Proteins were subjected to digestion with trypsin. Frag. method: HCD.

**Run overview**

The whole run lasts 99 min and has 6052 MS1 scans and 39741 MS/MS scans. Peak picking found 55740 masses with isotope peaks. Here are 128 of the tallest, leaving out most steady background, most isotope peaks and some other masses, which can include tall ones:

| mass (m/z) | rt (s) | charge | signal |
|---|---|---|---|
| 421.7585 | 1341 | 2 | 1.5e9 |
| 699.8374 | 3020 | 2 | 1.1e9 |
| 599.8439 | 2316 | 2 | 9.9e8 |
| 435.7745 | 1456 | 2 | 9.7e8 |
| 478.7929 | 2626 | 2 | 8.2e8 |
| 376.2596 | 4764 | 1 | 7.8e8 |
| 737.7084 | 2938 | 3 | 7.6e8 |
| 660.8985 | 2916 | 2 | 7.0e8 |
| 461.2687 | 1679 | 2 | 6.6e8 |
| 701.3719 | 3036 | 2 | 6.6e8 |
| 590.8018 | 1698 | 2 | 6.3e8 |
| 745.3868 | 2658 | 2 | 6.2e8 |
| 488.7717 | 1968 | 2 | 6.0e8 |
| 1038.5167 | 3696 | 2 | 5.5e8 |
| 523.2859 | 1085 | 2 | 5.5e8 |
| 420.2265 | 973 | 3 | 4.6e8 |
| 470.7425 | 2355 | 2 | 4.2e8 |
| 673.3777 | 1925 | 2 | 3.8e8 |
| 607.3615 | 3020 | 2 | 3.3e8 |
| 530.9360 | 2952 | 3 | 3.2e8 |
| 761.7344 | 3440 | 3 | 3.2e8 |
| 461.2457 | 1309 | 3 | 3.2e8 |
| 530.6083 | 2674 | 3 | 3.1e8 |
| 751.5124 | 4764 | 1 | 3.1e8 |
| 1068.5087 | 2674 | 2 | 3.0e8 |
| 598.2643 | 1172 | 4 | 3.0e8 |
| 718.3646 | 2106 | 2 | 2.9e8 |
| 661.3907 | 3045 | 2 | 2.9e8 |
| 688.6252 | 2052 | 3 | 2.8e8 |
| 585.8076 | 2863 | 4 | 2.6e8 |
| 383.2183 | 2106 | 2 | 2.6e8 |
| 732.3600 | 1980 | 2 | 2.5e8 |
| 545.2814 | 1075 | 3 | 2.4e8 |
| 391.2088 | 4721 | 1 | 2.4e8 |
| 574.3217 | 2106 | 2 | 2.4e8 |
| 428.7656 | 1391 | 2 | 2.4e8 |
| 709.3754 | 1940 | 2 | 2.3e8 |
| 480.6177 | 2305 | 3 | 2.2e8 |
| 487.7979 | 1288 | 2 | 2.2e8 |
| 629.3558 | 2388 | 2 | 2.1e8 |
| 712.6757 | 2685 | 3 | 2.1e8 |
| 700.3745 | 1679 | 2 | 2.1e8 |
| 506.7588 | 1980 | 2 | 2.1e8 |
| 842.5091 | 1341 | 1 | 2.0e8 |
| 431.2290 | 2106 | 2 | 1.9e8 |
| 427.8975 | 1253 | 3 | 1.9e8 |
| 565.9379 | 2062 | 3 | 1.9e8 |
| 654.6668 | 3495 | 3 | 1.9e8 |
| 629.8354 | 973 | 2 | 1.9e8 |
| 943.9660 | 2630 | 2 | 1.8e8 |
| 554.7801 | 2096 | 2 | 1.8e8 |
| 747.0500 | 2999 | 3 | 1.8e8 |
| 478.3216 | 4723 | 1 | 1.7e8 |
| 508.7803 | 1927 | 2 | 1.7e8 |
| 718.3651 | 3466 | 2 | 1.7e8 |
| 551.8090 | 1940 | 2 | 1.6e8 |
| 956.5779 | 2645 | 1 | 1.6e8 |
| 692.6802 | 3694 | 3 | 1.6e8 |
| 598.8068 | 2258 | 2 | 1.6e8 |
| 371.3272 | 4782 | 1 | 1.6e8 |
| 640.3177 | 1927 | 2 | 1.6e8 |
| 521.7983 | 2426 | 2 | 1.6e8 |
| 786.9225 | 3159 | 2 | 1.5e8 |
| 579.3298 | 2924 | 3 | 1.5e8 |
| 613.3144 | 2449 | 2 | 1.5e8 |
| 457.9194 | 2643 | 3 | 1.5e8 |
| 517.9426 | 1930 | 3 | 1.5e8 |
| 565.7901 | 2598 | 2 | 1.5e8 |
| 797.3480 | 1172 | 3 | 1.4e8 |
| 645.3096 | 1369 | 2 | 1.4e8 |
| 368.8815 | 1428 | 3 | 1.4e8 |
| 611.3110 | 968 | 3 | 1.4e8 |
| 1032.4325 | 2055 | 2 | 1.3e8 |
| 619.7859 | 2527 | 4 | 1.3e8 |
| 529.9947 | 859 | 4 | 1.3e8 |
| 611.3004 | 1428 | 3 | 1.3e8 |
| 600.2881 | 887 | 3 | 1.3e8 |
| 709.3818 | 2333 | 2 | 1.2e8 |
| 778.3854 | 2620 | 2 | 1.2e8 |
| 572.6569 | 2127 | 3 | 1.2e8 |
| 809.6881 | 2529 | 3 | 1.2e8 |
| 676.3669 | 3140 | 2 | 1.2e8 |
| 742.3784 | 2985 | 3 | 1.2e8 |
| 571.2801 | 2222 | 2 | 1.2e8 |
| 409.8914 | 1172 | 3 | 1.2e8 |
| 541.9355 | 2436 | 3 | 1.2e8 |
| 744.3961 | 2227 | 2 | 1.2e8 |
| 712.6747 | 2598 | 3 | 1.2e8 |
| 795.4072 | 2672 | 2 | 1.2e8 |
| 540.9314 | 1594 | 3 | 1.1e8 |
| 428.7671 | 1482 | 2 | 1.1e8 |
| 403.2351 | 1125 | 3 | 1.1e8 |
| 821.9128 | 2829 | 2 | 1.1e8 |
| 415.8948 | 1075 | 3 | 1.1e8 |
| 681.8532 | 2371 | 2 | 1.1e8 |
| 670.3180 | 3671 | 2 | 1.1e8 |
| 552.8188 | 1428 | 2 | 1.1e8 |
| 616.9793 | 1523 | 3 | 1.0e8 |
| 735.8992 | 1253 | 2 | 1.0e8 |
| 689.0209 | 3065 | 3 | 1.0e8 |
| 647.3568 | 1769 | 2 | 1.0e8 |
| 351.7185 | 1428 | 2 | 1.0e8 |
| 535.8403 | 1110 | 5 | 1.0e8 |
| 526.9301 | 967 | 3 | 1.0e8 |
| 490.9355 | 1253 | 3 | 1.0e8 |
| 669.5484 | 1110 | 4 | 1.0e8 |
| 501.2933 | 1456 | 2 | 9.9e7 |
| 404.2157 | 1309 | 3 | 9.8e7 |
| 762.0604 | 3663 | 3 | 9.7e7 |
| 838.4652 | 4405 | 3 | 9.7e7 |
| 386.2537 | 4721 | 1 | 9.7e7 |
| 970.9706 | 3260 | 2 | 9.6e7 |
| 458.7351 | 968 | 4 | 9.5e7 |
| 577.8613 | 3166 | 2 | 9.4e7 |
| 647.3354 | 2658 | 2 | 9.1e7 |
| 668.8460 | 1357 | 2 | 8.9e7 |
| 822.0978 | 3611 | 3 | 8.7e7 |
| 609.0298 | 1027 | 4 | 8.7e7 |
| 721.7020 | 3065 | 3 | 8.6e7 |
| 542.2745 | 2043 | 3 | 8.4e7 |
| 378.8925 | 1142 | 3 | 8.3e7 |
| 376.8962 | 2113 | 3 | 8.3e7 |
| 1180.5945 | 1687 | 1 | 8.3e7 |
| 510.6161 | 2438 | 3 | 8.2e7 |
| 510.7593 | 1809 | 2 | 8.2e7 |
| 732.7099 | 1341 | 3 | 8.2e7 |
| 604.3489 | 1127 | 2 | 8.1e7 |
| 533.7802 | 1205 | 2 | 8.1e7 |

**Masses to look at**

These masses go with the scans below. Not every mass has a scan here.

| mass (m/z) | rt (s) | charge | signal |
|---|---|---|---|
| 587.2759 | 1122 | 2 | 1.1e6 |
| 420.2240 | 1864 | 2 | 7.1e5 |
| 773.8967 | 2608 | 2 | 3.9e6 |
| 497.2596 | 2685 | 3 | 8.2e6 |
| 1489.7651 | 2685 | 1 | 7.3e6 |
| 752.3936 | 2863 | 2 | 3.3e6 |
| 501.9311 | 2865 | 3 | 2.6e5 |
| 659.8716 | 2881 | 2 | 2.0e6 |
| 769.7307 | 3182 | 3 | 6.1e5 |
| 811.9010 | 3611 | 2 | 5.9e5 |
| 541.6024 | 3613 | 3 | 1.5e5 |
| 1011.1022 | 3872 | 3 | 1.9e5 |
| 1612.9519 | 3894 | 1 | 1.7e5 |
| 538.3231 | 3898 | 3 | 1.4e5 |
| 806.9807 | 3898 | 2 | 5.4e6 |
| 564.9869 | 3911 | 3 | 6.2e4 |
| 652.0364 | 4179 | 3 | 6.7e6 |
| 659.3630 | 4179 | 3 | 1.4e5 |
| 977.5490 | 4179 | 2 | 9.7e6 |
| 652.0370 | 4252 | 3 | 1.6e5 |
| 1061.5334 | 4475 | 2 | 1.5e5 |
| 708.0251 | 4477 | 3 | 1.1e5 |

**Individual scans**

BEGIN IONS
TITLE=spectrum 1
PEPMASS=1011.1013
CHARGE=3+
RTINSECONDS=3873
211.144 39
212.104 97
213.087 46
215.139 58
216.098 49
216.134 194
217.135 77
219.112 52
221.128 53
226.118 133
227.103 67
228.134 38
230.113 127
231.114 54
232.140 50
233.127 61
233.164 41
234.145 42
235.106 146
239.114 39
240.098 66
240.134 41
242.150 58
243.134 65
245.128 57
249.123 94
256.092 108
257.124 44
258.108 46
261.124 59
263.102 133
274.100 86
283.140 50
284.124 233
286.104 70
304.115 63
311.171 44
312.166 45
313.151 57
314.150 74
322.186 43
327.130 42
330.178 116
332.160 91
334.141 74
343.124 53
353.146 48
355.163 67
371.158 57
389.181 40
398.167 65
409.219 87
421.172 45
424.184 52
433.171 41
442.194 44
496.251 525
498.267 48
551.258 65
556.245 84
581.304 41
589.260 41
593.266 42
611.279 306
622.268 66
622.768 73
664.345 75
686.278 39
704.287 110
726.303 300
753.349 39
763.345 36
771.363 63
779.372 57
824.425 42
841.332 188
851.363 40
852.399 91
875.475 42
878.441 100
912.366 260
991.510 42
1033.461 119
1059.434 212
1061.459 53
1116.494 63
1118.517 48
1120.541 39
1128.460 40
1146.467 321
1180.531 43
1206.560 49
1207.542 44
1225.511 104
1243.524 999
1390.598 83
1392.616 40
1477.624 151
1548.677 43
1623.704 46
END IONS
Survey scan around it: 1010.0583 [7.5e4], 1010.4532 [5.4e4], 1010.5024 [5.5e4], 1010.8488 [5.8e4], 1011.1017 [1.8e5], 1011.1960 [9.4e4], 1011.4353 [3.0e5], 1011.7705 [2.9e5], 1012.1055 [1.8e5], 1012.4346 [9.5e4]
Ions assigned: 212.104 = int. NP; 216.134 = b2; 217.135 = int. FP-28; 219.112 = int. AF; 221.128 = int. FT-28; 231.114 = int. FT-18; 235.106 = int. SF; 245.128 = int. FP; 249.123 = int. FT; 263.102 = int. FD; 283.140 = int. NPA; 284.124 = int. PAD; 286.104 = int. TSD-18; 304.115 = int. TSD; 312.166 = b3-18; 313.151 = b3-17; 314.150 = int. SFP-18; 322.186 = y2; 330.178 = b3; 332.160 = int. SFP; 334.141 = int. AFD; 371.158 = int. PADS; 398.167 = int. NPAD; 409.219 = y3; 421.172 = y7^2; 442.194 = int. PADSA; 496.251 = y4; 498.267 = b5; 589.260 = int. PADSAF; 593.266 = y5-18; 611.279 = y5; 622.268 = y11^2; 622.768 = y11^2 M+1; 726.303 = y6; 753.349 = b8-18; 771.363 = b8; 841.332 = y7; 912.366 = y8; 1033.461 = b10; 1059.434 = y9; 1128.460 = y10-18; 1146.467 = y10; 1180.531 = b11; 1225.511 = y11-18; 1243.524 = y11; 1390.598 = y12; 1477.624 = y13; 1548.677 = y14; 1623.704 = b16-18
First choice: SKNPADSAFDFTSDASFPSFADDDSSFR
Estimated probability: 99%

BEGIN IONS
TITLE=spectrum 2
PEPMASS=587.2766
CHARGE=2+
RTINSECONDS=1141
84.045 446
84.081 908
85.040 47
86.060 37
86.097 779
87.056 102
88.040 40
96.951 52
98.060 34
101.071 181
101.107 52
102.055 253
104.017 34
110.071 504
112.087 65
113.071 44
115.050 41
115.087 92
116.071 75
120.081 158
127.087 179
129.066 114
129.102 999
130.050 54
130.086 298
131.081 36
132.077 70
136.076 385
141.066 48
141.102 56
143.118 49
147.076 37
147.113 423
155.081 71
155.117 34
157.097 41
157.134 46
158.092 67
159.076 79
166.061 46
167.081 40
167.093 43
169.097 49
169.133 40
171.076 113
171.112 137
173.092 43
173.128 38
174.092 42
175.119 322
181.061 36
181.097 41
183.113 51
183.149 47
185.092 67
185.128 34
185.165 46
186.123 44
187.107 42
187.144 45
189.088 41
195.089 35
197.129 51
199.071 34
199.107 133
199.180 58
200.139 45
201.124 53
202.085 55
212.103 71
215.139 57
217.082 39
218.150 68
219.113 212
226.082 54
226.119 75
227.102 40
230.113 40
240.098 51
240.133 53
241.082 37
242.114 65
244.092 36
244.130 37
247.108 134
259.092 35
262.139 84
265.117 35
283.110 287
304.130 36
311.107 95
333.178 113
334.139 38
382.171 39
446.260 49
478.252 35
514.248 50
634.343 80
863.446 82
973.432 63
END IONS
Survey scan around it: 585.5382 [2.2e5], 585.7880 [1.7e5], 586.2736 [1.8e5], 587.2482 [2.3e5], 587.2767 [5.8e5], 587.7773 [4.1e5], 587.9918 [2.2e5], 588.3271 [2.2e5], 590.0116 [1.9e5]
Ions assigned: 84.081 = K-17 immonium; 86.097 = L/I immonium; 88.040 = D immonium; 101.107 = K immonium; 129.102 = y1-18; 130.086 = y1-17; 136.076 = Y immonium; 147.113 = y1; 212.103 = int. SAA-18; 230.113 = int. SAA; 244.130 = y2-18; 247.108 = b2-64; 262.139 = y2; 283.110 = a2; 311.107 = b2; 333.178 = y3; 334.139 = b3-64; 446.260 = y4; 634.343 = y6; 863.446 = y9
First choice: M[Oxidation]YSAASTIADK
Estimated probability: 99%

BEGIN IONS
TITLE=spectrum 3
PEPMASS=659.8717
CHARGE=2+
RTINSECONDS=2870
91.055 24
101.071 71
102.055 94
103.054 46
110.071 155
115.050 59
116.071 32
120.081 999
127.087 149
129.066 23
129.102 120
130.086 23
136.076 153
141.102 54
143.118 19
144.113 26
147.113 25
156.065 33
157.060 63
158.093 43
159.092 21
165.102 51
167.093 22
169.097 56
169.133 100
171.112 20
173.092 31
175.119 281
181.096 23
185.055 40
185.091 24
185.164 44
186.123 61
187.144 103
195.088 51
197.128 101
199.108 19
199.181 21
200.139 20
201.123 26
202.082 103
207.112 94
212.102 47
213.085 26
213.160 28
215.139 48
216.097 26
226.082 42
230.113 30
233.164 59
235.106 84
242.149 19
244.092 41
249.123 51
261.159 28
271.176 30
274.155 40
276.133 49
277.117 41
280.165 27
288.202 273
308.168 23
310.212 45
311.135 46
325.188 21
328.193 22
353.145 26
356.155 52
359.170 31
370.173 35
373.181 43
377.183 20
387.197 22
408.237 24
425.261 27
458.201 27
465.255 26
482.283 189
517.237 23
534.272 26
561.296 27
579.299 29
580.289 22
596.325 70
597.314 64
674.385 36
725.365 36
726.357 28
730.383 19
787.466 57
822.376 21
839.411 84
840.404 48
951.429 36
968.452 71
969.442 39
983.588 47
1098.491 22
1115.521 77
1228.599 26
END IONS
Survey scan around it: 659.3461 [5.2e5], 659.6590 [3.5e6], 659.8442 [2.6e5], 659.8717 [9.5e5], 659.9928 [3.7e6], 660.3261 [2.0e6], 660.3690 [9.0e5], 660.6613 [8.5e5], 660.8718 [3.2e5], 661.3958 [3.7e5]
Ions assigned: 136.076 = Y immonium; 158.093 = y1-17; 175.119 = y1; 207.112 = a2; 235.106 = b2; 271.176 = y2-17; 288.202 = y2; 561.296 = y5; 674.385 = y6; 787.466 = y7; 983.588 = y9
First choice: YATPVLLSADIR
Estimated probability: 99%

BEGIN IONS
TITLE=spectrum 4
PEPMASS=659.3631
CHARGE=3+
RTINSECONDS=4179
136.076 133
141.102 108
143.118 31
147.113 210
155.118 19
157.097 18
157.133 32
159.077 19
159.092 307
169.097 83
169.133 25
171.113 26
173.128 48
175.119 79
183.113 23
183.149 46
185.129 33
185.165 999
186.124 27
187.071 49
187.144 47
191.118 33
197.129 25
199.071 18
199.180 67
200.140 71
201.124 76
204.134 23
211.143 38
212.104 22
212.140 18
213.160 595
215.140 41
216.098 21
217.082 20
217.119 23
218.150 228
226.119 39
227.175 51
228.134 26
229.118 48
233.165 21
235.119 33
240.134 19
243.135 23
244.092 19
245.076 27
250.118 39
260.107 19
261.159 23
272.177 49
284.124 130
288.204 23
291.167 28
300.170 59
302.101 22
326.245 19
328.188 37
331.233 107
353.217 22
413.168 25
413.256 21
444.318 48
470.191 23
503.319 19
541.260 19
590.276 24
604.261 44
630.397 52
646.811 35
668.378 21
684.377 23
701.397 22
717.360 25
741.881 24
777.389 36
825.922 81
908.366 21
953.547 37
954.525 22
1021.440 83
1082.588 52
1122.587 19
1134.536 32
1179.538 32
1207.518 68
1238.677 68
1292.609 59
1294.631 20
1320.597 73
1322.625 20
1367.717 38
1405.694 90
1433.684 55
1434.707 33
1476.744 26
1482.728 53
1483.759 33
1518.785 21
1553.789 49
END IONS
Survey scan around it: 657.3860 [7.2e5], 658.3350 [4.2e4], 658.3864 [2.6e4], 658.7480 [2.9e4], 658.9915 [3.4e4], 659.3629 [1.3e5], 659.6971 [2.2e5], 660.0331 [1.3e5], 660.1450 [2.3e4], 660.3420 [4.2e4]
Ions assigned: 141.102 = int. PA-28; 147.113 = y1; 157.097 = int. GV; 157.133 = int. LA-28; 159.077 = int. AD-28; 159.092 = W immonium; 169.097 = int. PA; 183.149 = int. LP-28; 185.129 = int. LA; 185.165 = a2; 187.071 = int. AD; 187.144 = int. TI-28; 197.129 = int. TI-18; 199.180 = int. IL-28; 200.140 = y2-18; 201.124 = y2-17; 211.143 = int. LP; 213.160 = b2; 215.140 = int. TI; 217.082 = int. DE-28; 218.150 = y2; 227.175 = int. IL; 245.076 = int. DE; 272.177 = int. IW-28; 284.124 = int. PAD; 300.170 = int. IW; 302.101 = int. DEG; 326.245 = b3; 331.233 = y3; 413.168 = int. PADE; 413.256 = int. IWL; 444.318 = y4; 470.191 = int. PADEG; 630.397 = y5; 741.881 = y13^2; 777.389 = y14^2; 825.922 = y15^2; 1082.588 = y9; 1238.677 = y11; 1367.717 = y12; 1553.789 = y14
First choice: VILPADEGVESTIWLLAK with a sodium ion in place of a proton (+21.982 Da) (unlocalised)
Estimated probability: 90%

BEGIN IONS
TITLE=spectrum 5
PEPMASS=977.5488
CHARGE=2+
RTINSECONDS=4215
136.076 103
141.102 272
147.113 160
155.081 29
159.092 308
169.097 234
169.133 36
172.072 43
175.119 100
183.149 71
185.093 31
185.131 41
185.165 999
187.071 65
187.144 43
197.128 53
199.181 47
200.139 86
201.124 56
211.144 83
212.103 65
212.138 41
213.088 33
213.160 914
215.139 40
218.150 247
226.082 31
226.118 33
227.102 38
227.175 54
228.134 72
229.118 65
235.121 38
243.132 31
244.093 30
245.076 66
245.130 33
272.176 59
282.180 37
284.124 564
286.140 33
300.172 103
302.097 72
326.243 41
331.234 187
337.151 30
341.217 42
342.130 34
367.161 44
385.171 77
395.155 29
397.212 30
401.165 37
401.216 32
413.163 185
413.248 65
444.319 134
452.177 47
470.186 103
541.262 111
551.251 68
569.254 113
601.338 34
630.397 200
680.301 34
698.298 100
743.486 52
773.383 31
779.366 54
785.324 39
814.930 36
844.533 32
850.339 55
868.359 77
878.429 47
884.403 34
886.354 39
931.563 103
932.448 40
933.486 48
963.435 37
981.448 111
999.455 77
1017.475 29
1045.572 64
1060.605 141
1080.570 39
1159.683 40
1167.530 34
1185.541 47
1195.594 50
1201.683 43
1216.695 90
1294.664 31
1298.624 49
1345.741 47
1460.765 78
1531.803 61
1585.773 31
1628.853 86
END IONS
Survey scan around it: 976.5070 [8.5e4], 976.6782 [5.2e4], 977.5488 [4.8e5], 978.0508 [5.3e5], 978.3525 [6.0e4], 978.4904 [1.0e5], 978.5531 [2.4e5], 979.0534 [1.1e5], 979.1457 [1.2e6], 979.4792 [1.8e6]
Compared with scan 4, this peptide measures about 21.98 Da lighter. Shared peaks include scan 4's b2, b3, y1, y2, y3, y4 and y5. Moved by the same mass, divided by the ion's charge: that scan's y9 to 1060.605, y11 to 1216.695, y12 to 1345.741, y14 to 1531.803, y15^2 to 814.930.
Ions assigned: 141.102 = int. PA-28; 147.113 = y1; 159.092 = W immonium; 169.097 = int. PA; 183.149 = int. LP-28; 185.131 = int. LA; 185.165 = a2; 187.071 = int. AD; 187.144 = int. TI-28; 197.128 = int. TI-18; 199.181 = int. IL-28; 200.139 = y2-18; 201.124 = y2-17; 211.144 = int. LP; 213.160 = b2; 215.139 = int. TI; 218.150 = y2; 227.175 = int. IL; 229.118 = int. VE; 245.076 = int. DE; 272.176 = int. IW-28; 282.180 = int. LPA; 284.124 = int. PAD; 286.140 = int. EGV; 300.172 = int. IW; 302.097 = int. DEG; 326.243 = b3; 331.234 = y3; 401.165 = int. DEGV; 401.216 = int. TIW; 444.319 = y4; 470.186 = int. PADEG; 569.254 = int. PADEGV; 630.397 = y5; 743.486 = y6; 814.930 = y15^2; 844.533 = y7; 931.563 = y8; 1060.605 = y9; 1159.683 = y10; 1216.695 = y11; 1345.741 = y12; 1460.765 = y13; 1531.803 = y14; 1628.853 = y15
First choice: VILPADEGVESTIWLLAK
Estimated probability: 99%

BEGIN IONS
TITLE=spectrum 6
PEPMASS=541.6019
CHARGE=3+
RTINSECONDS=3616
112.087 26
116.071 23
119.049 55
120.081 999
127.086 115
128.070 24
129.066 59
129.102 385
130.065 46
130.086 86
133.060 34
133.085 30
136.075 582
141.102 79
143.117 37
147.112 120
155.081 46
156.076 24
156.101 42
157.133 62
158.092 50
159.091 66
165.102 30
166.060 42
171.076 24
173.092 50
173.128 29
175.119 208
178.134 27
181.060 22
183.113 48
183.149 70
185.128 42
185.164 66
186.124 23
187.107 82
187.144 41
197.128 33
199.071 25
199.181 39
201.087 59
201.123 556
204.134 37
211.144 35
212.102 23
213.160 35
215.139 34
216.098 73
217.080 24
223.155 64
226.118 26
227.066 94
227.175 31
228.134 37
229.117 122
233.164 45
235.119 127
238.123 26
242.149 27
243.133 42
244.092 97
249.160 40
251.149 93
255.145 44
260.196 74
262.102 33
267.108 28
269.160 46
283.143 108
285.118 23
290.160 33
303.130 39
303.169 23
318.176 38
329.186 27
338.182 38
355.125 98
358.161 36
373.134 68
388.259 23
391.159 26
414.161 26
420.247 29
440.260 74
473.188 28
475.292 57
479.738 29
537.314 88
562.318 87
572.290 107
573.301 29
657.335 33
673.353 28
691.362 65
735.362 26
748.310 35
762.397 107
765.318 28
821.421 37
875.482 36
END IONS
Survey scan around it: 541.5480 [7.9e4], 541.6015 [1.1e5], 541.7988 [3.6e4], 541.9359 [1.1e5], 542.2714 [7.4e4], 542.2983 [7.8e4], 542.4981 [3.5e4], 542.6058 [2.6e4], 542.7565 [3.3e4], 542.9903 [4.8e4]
Ions assigned: 120.081 = F immonium; 129.102 = y1-18; 130.086 = y1-17; 147.112 = y1; 201.123 = a2; 229.117 = b2; 260.196 = y2; 285.118 = int. SSQ-18; 303.130 = int. SSQ; 355.125 = int. EDQ-18; 358.161 = b3; 373.134 = int. EDQ; 388.259 = y3; 391.159 = int. DQF; 473.188 = b4; 475.292 = y4; 562.318 = y5; 673.353 = y6-18; 691.362 = y6; 748.310 = b6; 762.397 = y7; 875.482 = y8
First choice: DIEDQFLAESSQLK
Estimated probability: 99%

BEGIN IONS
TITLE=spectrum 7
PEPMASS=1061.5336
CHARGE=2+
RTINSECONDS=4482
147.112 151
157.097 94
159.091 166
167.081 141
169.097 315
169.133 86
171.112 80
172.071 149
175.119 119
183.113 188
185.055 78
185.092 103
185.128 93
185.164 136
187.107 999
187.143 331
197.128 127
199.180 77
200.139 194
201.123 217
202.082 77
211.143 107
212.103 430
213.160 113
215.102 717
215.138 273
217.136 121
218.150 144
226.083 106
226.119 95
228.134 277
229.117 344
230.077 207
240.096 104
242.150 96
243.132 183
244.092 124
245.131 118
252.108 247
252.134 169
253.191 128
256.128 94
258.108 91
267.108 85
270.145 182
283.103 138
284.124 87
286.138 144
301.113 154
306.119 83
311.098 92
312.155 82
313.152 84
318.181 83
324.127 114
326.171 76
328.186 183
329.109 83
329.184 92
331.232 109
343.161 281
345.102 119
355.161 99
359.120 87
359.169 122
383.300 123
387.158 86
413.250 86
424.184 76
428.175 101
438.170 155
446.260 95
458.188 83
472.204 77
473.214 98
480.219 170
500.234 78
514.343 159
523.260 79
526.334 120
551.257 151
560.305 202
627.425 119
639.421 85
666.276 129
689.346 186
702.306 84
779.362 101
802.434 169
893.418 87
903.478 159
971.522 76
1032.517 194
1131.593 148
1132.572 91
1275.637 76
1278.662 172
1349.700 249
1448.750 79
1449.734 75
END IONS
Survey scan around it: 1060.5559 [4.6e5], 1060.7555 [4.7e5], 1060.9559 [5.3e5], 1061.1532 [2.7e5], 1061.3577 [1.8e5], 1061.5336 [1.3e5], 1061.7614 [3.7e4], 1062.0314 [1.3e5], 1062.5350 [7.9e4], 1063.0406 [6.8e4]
Ions assigned: 147.112 = y1; 187.107 = a2; 200.139 = y2-18; 201.123 = y2-17; 215.102 = b2; 218.150 = y2; 286.138 = int. LDG; 318.181 = int. VAF; 328.186 = b3; 331.232 = y3; 343.161 = int. NDL; 359.120 = int. END; 446.260 = y4; 472.204 = int. LEND; 500.234 = b5; 560.305 = y5; 689.346 = y6; 802.434 = y7; 903.478 = y8; 1032.517 = y9; 1131.593 = y10; 1278.662 = y11; 1349.700 = y12; 1448.750 = y13
First choice: DVLDGSSVAFVETLENDLAK
Estimated probability: 99%

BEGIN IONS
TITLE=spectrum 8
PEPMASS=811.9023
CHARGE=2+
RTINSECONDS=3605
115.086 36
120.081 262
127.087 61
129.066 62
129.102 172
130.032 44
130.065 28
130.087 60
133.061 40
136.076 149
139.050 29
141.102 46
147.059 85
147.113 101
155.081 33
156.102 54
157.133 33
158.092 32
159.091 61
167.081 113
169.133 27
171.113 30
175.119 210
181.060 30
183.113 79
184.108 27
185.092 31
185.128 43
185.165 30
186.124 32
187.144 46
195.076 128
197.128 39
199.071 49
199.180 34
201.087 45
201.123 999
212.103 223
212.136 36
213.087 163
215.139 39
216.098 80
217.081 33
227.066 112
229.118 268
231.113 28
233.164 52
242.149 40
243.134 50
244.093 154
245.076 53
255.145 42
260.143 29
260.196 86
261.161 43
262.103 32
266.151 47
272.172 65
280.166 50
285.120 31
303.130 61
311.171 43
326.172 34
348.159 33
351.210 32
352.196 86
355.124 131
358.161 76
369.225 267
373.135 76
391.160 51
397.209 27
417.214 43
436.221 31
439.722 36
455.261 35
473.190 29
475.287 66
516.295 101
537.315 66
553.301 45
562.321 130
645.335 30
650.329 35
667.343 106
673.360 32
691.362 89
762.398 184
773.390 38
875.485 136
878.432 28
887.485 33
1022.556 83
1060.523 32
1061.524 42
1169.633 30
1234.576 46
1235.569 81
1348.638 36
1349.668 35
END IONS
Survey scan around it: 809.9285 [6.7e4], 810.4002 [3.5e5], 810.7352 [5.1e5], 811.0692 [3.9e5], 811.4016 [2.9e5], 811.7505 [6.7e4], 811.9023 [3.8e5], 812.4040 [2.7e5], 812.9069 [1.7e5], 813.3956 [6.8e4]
The same neutral mass as scan 6, at another charge and at about the same time. Recurring here: that scan's b4, y1, y2, y4, y5, y6, y7 and y8.
Ions assigned: 120.081 = F immonium; 129.102 = y1-18; 130.087 = y1-17; 147.113 = y1; 201.123 = a2; 229.118 = b2; 260.196 = y2; 285.120 = int. SSQ-18; 303.130 = int. SSQ; 355.124 = int. EDQ-18; 358.161 = b3; 373.135 = int. EDQ; 391.160 = int. DQF; 473.190 = b4; 475.287 = y4; 562.321 = y5; 691.362 = y6; 762.398 = y7; 875.485 = y8; 1022.556 = y9
First choice: DIEDQFLAESSQLK
Estimated probability: 99%

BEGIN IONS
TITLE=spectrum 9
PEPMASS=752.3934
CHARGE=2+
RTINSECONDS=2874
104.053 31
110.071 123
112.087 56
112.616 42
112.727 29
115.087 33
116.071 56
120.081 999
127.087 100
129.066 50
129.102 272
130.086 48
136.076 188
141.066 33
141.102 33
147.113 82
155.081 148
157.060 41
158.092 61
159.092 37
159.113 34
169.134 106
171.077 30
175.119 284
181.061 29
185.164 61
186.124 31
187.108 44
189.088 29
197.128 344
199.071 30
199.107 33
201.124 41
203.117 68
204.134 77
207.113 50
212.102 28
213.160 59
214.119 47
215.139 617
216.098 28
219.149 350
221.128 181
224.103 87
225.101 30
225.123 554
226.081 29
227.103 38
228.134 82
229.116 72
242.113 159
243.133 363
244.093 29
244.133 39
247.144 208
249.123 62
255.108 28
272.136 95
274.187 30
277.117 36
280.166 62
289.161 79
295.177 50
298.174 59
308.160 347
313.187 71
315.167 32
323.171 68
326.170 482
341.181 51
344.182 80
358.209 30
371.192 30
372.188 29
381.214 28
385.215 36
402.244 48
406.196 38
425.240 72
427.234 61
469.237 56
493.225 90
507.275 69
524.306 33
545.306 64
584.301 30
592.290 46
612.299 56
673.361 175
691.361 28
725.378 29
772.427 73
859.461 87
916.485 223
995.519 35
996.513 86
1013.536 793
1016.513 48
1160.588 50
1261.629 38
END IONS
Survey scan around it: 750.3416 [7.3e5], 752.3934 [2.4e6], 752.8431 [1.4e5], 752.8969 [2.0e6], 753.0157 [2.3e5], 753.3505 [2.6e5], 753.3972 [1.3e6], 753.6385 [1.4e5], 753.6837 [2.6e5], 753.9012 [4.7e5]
Ions assigned: 112.087 = R-17 immonium; 120.081 = F immonium; 127.087 = int. PG-28; 155.081 = int. PG; 158.092 = y1-17; 159.113 = int. SV-28; 175.119 = y1; 187.108 = int. SV; 215.139 = a2; 221.128 = int. TF-28; 224.103 = int. PGS-18; 225.123 = b2-18; 228.134 = int. VQ; 242.113 = int. PGS; 243.133 = b2; 249.123 = int. TF; 272.136 = y2-17; 289.161 = y2; 315.167 = int. SVQ; 326.170 = b3-18; 341.181 = int. PGSV; 344.182 = b3; 371.192 = int. VQE[Methyl]; 372.188 = int. GSVQ; 385.215 = y3-17; 402.244 = y3; 469.237 = int. PGSVQ; 507.275 = y9^2; 545.306 = y4; 612.299 = int. PGSVQE[Methyl]; 673.361 = y5; 772.427 = y6; 859.461 = y7; 916.485 = y8; 995.519 = y9-18; 996.513 = y9-17; 1013.536 = y9; 1160.588 = y10
First choice: ELTFPGSVQE[Methyl]INR
Estimated probability: 90%

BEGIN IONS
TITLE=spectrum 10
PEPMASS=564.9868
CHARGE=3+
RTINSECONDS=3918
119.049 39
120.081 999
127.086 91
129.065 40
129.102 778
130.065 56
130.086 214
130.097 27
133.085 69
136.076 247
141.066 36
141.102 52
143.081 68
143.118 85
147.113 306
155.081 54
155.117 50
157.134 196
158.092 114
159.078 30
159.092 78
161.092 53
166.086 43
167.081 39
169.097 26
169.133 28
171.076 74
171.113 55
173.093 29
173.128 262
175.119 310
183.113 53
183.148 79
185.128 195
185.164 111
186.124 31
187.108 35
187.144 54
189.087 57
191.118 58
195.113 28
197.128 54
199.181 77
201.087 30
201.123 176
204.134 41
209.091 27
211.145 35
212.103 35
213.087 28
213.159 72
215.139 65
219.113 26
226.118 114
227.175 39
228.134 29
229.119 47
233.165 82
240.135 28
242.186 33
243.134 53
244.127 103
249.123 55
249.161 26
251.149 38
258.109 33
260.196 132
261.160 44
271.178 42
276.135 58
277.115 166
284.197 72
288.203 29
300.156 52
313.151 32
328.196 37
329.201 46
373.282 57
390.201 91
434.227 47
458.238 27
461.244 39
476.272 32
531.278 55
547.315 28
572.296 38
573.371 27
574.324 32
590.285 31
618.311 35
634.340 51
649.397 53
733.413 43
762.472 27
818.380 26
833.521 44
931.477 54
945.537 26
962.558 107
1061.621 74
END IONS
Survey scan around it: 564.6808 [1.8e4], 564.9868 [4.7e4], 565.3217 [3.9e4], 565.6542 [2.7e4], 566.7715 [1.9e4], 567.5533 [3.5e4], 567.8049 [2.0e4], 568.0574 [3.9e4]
Ions assigned: 120.081 = F immonium; 129.102 = y1-18; 130.086 = y1-17; 147.113 = y1; 173.128 = a2; 183.113 = b2-18; 187.144 = y3^2; 201.123 = b2; 242.186 = y2-18; 260.196 = y2; 300.156 = int. VEA; 373.282 = y3; 390.201 = int. LFE; 649.397 = y5; 762.472 = y6; 833.521 = y7; 931.477 = b9; 945.537 = y8-17; 962.558 = y8; 1061.621 = y9
First choice: ISTSDKVEALFELIK
Estimated probability: 99%

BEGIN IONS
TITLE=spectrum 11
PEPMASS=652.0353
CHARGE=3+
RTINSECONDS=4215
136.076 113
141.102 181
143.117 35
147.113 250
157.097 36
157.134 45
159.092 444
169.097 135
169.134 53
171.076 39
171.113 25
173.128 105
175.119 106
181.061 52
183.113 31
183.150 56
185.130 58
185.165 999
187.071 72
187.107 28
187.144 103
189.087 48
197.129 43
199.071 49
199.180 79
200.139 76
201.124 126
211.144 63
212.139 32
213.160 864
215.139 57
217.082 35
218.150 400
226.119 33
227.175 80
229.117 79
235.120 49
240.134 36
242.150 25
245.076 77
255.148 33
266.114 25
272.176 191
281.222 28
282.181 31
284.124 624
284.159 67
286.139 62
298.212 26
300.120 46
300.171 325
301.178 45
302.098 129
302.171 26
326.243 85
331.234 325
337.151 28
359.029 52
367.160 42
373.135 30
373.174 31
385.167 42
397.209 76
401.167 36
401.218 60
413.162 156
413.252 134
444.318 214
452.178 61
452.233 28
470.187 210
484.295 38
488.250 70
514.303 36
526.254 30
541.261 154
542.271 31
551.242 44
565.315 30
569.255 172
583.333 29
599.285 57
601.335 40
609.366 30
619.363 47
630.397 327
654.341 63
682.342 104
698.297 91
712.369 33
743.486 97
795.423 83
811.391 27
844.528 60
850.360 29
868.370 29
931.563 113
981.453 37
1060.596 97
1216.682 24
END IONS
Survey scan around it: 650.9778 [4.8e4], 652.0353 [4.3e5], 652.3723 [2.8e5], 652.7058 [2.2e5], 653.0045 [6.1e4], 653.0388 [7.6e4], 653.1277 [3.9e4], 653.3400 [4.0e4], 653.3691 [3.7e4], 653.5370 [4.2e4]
The same neutral mass as scan 5, at another charge and at about the same time. Recurring here: scan 5's y3, y4, y5, y6, y7, y8, y9 and y11.
Ions assigned: 141.102 = int. PA-28; 147.113 = y1; 157.097 = int. GV; 157.134 = int. LA-28; 159.092 = W immonium; 169.097 = int. PA; 171.076 = int. ST-18; 183.150 = int. LP-28; 185.130 = int. LA; 185.165 = a2; 187.071 = int. AD; 187.144 = int. TI-28; 189.087 = int. ST; 197.129 = int. TI-18; 199.071 = int. ES-18; 199.180 = int. IL-28; 200.139 = y2-18; 201.124 = y2-17; 211.144 = int. LP; 213.160 = b2; 215.139 = int. TI; 217.082 = int. ES; 218.150 = y2; 227.175 = int. IL; 229.117 = int. VE; 245.076 = int. DE; 272.176 = int. IW-28; 282.181 = int. LPA; 284.124 = int. PAD; 284.159 = int. STI-18; 286.139 = int. EGV; 298.212 = int. LLA; 300.171 = int. IW; 302.098 = int. DEG; 302.171 = int. STI; 326.243 = b3; 331.234 = y3; 373.135 = int. ADEG; 373.174 = int. GVES; 397.209 = int. LPAD; 401.167 = int. DEGV; 401.218 = int. TIW; 413.252 = int. IWL; 444.318 = y4; 470.187 = int. PADEG; 484.295 = int. WLLA; 488.250 = int. STIW; 514.303 = int. TIWL; 569.255 = int. PADEGV; 609.366 = b6; 630.397 = y5; 743.486 = y6; 795.423 = b8; 844.528 = y7; 931.563 = y8; 1060.596 = y9; 1216.682 = y11
First choice: VILPADEGVESTIWLLAK
Estimated probability: 99%

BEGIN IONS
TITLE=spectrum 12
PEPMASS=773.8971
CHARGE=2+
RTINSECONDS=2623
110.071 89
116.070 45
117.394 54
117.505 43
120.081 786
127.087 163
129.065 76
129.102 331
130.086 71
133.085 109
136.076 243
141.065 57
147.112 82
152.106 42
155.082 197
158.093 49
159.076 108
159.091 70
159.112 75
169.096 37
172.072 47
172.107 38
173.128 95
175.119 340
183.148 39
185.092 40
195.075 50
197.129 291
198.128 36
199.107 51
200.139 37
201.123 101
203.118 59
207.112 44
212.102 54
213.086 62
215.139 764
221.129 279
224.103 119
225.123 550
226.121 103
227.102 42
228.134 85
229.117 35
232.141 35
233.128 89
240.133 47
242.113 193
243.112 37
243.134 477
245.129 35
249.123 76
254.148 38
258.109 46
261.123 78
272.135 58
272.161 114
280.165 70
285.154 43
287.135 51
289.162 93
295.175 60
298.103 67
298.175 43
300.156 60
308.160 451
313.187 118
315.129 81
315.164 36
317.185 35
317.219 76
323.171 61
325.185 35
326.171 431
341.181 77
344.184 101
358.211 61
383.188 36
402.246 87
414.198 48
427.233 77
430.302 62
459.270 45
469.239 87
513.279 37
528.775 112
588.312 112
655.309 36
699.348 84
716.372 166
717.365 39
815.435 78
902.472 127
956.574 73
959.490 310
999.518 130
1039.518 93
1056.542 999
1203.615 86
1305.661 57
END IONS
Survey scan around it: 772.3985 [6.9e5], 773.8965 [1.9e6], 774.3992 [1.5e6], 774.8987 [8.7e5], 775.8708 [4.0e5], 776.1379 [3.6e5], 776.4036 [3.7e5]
Relative to scan 9, this peptide measures about 43.01 Da heavier. Shared peaks include scan 9's b2, b3, y1, y2 and y3. Moved by the same mass, divided by the ion's charge: that scan's y5 to 716.372, y6 to 815.435, y7 to 902.472, y9 to 1056.542, y9^2 to 528.775.
Ions assigned: 120.081 = F immonium; 127.087 = int. PG-28; 155.082 = int. PG; 158.093 = y1-17; 175.119 = y1; 200.139 = int. VQ-28; 215.139 = a2; 221.129 = int. TF-28; 224.103 = int. PGS-18; 225.123 = b2-18; 228.134 = int. VQ; 242.113 = int. PGS; 243.134 = b2; 245.129 = int. FP; 249.123 = int. TF; 272.135 = y2-17; 272.161 = int. E[Carbamidomethyl]I-28; 287.135 = int. QE[Carbamidomethyl]-28; 289.162 = y2; 300.156 = int. E[Carbamidomethyl]I; 315.129 = int. QE[Carbamidomethyl]; 315.164 = int. SVQ; 326.171 = b3-18; 341.181 = int. PGSV; 344.184 = b3; 402.246 = y3; 414.198 = int. VQE[Carbamidomethyl]; 469.239 = int. PGSVQ; 528.775 = y9^2; 588.312 = b5; 655.309 = int. PGSVQE[Carbamidomethyl]; 699.348 = y5-17; 716.372 = y5; 815.435 = y6; 902.472 = y7; 959.490 = b9; 1039.518 = y9-17; 1056.542 = y9; 1203.615 = y10
First choice: ELTFPGSVQE[Carbamidomethyl]INR
Estimated probability: 75%

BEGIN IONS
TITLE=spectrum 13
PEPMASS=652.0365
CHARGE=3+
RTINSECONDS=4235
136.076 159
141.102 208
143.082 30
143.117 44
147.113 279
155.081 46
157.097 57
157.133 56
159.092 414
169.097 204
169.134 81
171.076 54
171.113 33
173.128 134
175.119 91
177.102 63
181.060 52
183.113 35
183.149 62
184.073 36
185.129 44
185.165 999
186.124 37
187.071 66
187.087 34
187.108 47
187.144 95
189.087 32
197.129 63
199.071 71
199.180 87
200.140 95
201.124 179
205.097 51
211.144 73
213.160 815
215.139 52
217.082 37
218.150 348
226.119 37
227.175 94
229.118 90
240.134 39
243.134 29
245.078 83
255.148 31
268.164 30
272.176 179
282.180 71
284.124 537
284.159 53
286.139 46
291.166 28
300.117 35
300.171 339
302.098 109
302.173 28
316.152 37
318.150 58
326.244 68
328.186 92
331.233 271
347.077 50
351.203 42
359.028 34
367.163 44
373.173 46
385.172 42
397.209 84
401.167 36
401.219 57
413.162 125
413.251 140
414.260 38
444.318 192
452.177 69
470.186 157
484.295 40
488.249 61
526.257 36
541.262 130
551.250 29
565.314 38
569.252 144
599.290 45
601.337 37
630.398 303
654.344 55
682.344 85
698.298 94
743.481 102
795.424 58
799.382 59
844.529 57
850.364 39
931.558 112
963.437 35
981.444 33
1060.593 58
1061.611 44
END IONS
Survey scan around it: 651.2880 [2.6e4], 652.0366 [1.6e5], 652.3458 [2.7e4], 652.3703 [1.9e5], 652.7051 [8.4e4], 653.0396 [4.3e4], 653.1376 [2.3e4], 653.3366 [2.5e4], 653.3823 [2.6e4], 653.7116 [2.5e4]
Same precursor as scan 11 and at about the same time. Shared peaks include scan 11's y1, y2, y3, y4, y5, y6, y7 and y8.
Ions assigned: 141.102 = int. PA-28; 147.113 = y1; 157.097 = int. GV; 157.133 = int. LA-28; 159.092 = W immonium; 169.097 = int. PA; 171.076 = int. ST-18; 183.149 = int. LP-28; 185.129 = int. LA; 185.165 = a2; 187.071 = int. AD; 187.144 = int. TI-28; 189.087 = int. ST; 197.129 = int. TI-18; 199.071 = int. ES-18; 199.180 = int. IL-28; 200.140 = y2-18; 201.124 = y2-17; 211.144 = int. LP; 213.160 = b2; 215.139 = int. TI; 217.082 = int. ES; 218.150 = y2; 227.175 = int. IL; 229.118 = int. VE; 245.078 = int. DE; 272.176 = int. IW-28; 282.180 = int. LPA; 284.124 = int. PAD; 284.159 = int. STI-18; 286.139 = int. EGV; 300.171 = int. IW; 302.098 = int. DEG; 302.173 = int. STI; 316.152 = int. VES; 326.244 = b3; 331.233 = y3; 373.173 = int. GVES; 397.209 = int. LPAD; 401.167 = int. DEGV; 401.219 = int. TIW; 413.251 = int. IWL; 444.318 = y4; 470.186 = int. PADEG; 484.295 = int. WLLA; 488.249 = int. STIW; 569.252 = int. PADEGV; 630.398 = y5; 743.481 = y6; 795.424 = b8; 844.529 = y7; 931.558 = y8
First choice: VILPADEGVESTIWLLAK
Estimated probability: 99%

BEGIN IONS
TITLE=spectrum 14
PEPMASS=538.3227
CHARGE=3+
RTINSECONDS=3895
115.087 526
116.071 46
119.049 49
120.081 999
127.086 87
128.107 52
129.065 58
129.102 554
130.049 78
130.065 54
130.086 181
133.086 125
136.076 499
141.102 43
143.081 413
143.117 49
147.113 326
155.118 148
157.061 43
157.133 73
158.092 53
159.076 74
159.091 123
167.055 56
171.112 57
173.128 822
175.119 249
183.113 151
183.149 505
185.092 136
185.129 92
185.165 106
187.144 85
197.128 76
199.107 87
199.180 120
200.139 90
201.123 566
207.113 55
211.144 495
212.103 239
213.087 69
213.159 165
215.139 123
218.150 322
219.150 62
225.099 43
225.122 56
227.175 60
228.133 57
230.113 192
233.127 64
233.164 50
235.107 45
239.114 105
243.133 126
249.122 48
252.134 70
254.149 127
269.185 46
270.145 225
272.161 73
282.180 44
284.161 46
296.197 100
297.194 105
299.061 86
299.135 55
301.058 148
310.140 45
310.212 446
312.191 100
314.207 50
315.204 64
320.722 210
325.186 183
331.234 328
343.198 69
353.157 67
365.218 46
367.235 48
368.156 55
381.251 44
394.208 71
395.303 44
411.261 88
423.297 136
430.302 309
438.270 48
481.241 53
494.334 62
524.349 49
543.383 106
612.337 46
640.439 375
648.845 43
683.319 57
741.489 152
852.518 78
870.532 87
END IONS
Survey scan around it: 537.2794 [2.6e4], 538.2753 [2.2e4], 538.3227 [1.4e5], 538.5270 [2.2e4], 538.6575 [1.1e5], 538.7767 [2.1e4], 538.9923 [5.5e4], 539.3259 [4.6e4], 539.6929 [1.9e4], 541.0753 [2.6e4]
Ions assigned: 115.087 = a2; 129.102 = y1-18; 130.086 = y1-17; 143.081 = b2; 147.113 = y1; 200.139 = y2-18; 201.123 = y2-17; 212.103 = b3-18; 218.150 = y2; 230.113 = b3; 254.149 = int. ASI-18; 272.161 = int. ASI; 310.212 = int. PIV; 312.191 = int. TPI; 314.207 = y3-17; 315.204 = a4; 320.722 = y6^2; 325.186 = b4-18; 331.234 = y3; 343.198 = b4; 411.261 = int. TPIV; 423.297 = int. PIVL; 430.302 = y4; 438.270 = b5-18; 494.334 = int. PIVLA; 543.383 = y5; 612.337 = b7-18; 640.439 = y6; 741.489 = y7; 852.518 = y8-18; 870.532 = y8
First choice: AASILSSLETPIVLAK
Estimated probability: 99%

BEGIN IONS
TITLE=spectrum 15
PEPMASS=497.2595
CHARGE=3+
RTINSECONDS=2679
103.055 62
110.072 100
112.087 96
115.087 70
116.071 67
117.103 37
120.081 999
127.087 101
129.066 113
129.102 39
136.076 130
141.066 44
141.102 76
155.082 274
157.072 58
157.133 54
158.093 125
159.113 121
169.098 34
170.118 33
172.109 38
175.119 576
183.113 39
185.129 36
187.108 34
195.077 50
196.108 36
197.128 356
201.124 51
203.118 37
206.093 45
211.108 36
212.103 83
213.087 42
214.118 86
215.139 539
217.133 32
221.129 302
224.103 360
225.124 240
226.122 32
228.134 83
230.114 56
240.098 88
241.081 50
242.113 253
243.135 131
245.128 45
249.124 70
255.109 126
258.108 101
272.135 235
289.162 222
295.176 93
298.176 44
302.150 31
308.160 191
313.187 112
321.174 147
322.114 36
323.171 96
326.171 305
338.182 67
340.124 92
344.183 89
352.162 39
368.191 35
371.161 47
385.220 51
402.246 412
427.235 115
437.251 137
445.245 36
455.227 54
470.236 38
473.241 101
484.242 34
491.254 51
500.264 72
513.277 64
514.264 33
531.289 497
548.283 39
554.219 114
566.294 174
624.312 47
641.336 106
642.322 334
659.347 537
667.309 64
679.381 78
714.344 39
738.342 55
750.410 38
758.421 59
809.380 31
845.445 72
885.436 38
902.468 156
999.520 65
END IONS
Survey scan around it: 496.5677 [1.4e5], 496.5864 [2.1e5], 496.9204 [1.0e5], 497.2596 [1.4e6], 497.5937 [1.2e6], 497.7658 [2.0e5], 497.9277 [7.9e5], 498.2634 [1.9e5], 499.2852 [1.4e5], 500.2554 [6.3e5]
Against scan 9, this peptide measures about 14.02 Da lighter. The peaks in common include scan 9's b2, b3, y1, y2 and y3. Shifted by that mass: scan 9's y4 to 531.289, y5 to 659.347, y6 to 758.421, y7 to 845.445, y8 to 902.468.
Ions assigned: 112.087 = R-17 immonium; 120.081 = F immonium; 127.087 = int. PG-28; 155.082 = int. PG; 158.093 = y1-17; 159.113 = int. SV-28; 169.098 = int. SV-18; 175.119 = y1; 187.108 = int. SV; 215.139 = a2; 217.133 = int. FP-28; 221.129 = int. TF-28; 224.103 = int. PGS-18; 225.124 = b2-18; 228.134 = int. VQ; 230.114 = int. QE-28; 240.098 = int. QE-18; 242.113 = int. PGS; 243.135 = b2; 245.128 = int. FP; 249.124 = int. TF; 258.108 = int. QE; 272.135 = y2-17; 289.162 = y2; 302.150 = int. FPG; 321.174 = y5-18^2; 326.171 = b3-18; 344.183 = b3; 385.220 = y3-17; 402.246 = y3; 473.241 = b4-18; 491.254 = b4; 500.264 = y9^2; 513.277 = y4-18; 514.264 = y4-17; 531.289 = y4; 641.336 = y5-18; 642.322 = y5-17; 659.347 = y5; 714.344 = b7-18; 758.421 = y6; 845.445 = y7; 885.436 = y8-17; 902.468 = y8; 999.520 = y9
First choice: ELTFPGSVQEINR
Estimated probability: 99%

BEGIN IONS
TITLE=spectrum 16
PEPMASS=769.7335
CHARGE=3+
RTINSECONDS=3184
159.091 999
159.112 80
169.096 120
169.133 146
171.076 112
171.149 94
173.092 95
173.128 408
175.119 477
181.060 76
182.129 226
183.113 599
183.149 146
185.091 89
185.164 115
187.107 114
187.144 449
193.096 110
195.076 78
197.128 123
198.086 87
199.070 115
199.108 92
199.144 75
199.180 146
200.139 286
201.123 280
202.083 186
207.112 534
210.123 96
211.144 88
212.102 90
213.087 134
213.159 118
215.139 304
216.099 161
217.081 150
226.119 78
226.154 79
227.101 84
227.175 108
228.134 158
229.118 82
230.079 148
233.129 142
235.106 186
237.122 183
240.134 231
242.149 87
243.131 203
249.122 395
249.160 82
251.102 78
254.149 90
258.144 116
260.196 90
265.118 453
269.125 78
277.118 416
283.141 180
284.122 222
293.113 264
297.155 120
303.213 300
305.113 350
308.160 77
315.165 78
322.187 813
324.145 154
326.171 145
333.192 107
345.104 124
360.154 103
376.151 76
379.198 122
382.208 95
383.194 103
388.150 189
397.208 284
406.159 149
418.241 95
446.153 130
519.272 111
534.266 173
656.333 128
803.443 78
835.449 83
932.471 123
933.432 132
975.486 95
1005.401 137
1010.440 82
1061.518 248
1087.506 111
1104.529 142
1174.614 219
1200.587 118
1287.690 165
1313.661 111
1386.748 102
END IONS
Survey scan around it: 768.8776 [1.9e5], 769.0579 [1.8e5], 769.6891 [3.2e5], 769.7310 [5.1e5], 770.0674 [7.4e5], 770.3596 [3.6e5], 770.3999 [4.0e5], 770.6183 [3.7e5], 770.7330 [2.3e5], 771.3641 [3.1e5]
Ions assigned: no assignments
First choice: unknown

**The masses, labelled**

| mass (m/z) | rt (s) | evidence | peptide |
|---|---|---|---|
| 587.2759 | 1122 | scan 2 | M[Oxidation]YSAASTIADK |
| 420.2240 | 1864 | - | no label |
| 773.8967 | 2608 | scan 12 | ELTFPGSVQE[Carbamidomethyl]INR (uncertain) |
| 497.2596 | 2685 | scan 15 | ELTFPGSVQEINR |
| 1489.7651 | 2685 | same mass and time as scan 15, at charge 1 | ELTFPGSVQEINR |
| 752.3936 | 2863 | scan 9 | ELTFPGSVQE[Methyl]INR |
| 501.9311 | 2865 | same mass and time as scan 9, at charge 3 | ELTFPGSVQE[Methyl]INR |
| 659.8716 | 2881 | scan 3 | YATPVLLSADIR |
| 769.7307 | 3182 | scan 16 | no label |
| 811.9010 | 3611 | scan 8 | DIEDQFLAESSQLK |
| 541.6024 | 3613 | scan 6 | DIEDQFLAESSQLK |
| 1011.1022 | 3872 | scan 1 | SKNPADSAFDFTSDASFPSFADDDSSFR |
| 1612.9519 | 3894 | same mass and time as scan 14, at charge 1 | AASILSSLETPIVLAK |
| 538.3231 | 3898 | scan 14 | AASILSSLETPIVLAK |
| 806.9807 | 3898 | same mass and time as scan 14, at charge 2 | AASILSSLETPIVLAK |
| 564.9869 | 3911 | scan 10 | ISTSDKVEALFELIK |
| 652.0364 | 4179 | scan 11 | VILPADEGVESTIWLLAK |
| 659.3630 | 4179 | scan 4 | VILPADEGVESTIWLLAK, carrying a sodium ion in place of a proton (+21.982 Da) at an undetermined site |
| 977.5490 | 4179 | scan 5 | VILPADEGVESTIWLLAK |
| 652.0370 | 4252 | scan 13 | VILPADEGVESTIWLLAK |
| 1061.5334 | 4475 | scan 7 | DVLDGSSVAFVETLENDLAK |
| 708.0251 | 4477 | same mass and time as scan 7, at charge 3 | DVLDGSSVAFVETLENDLAK |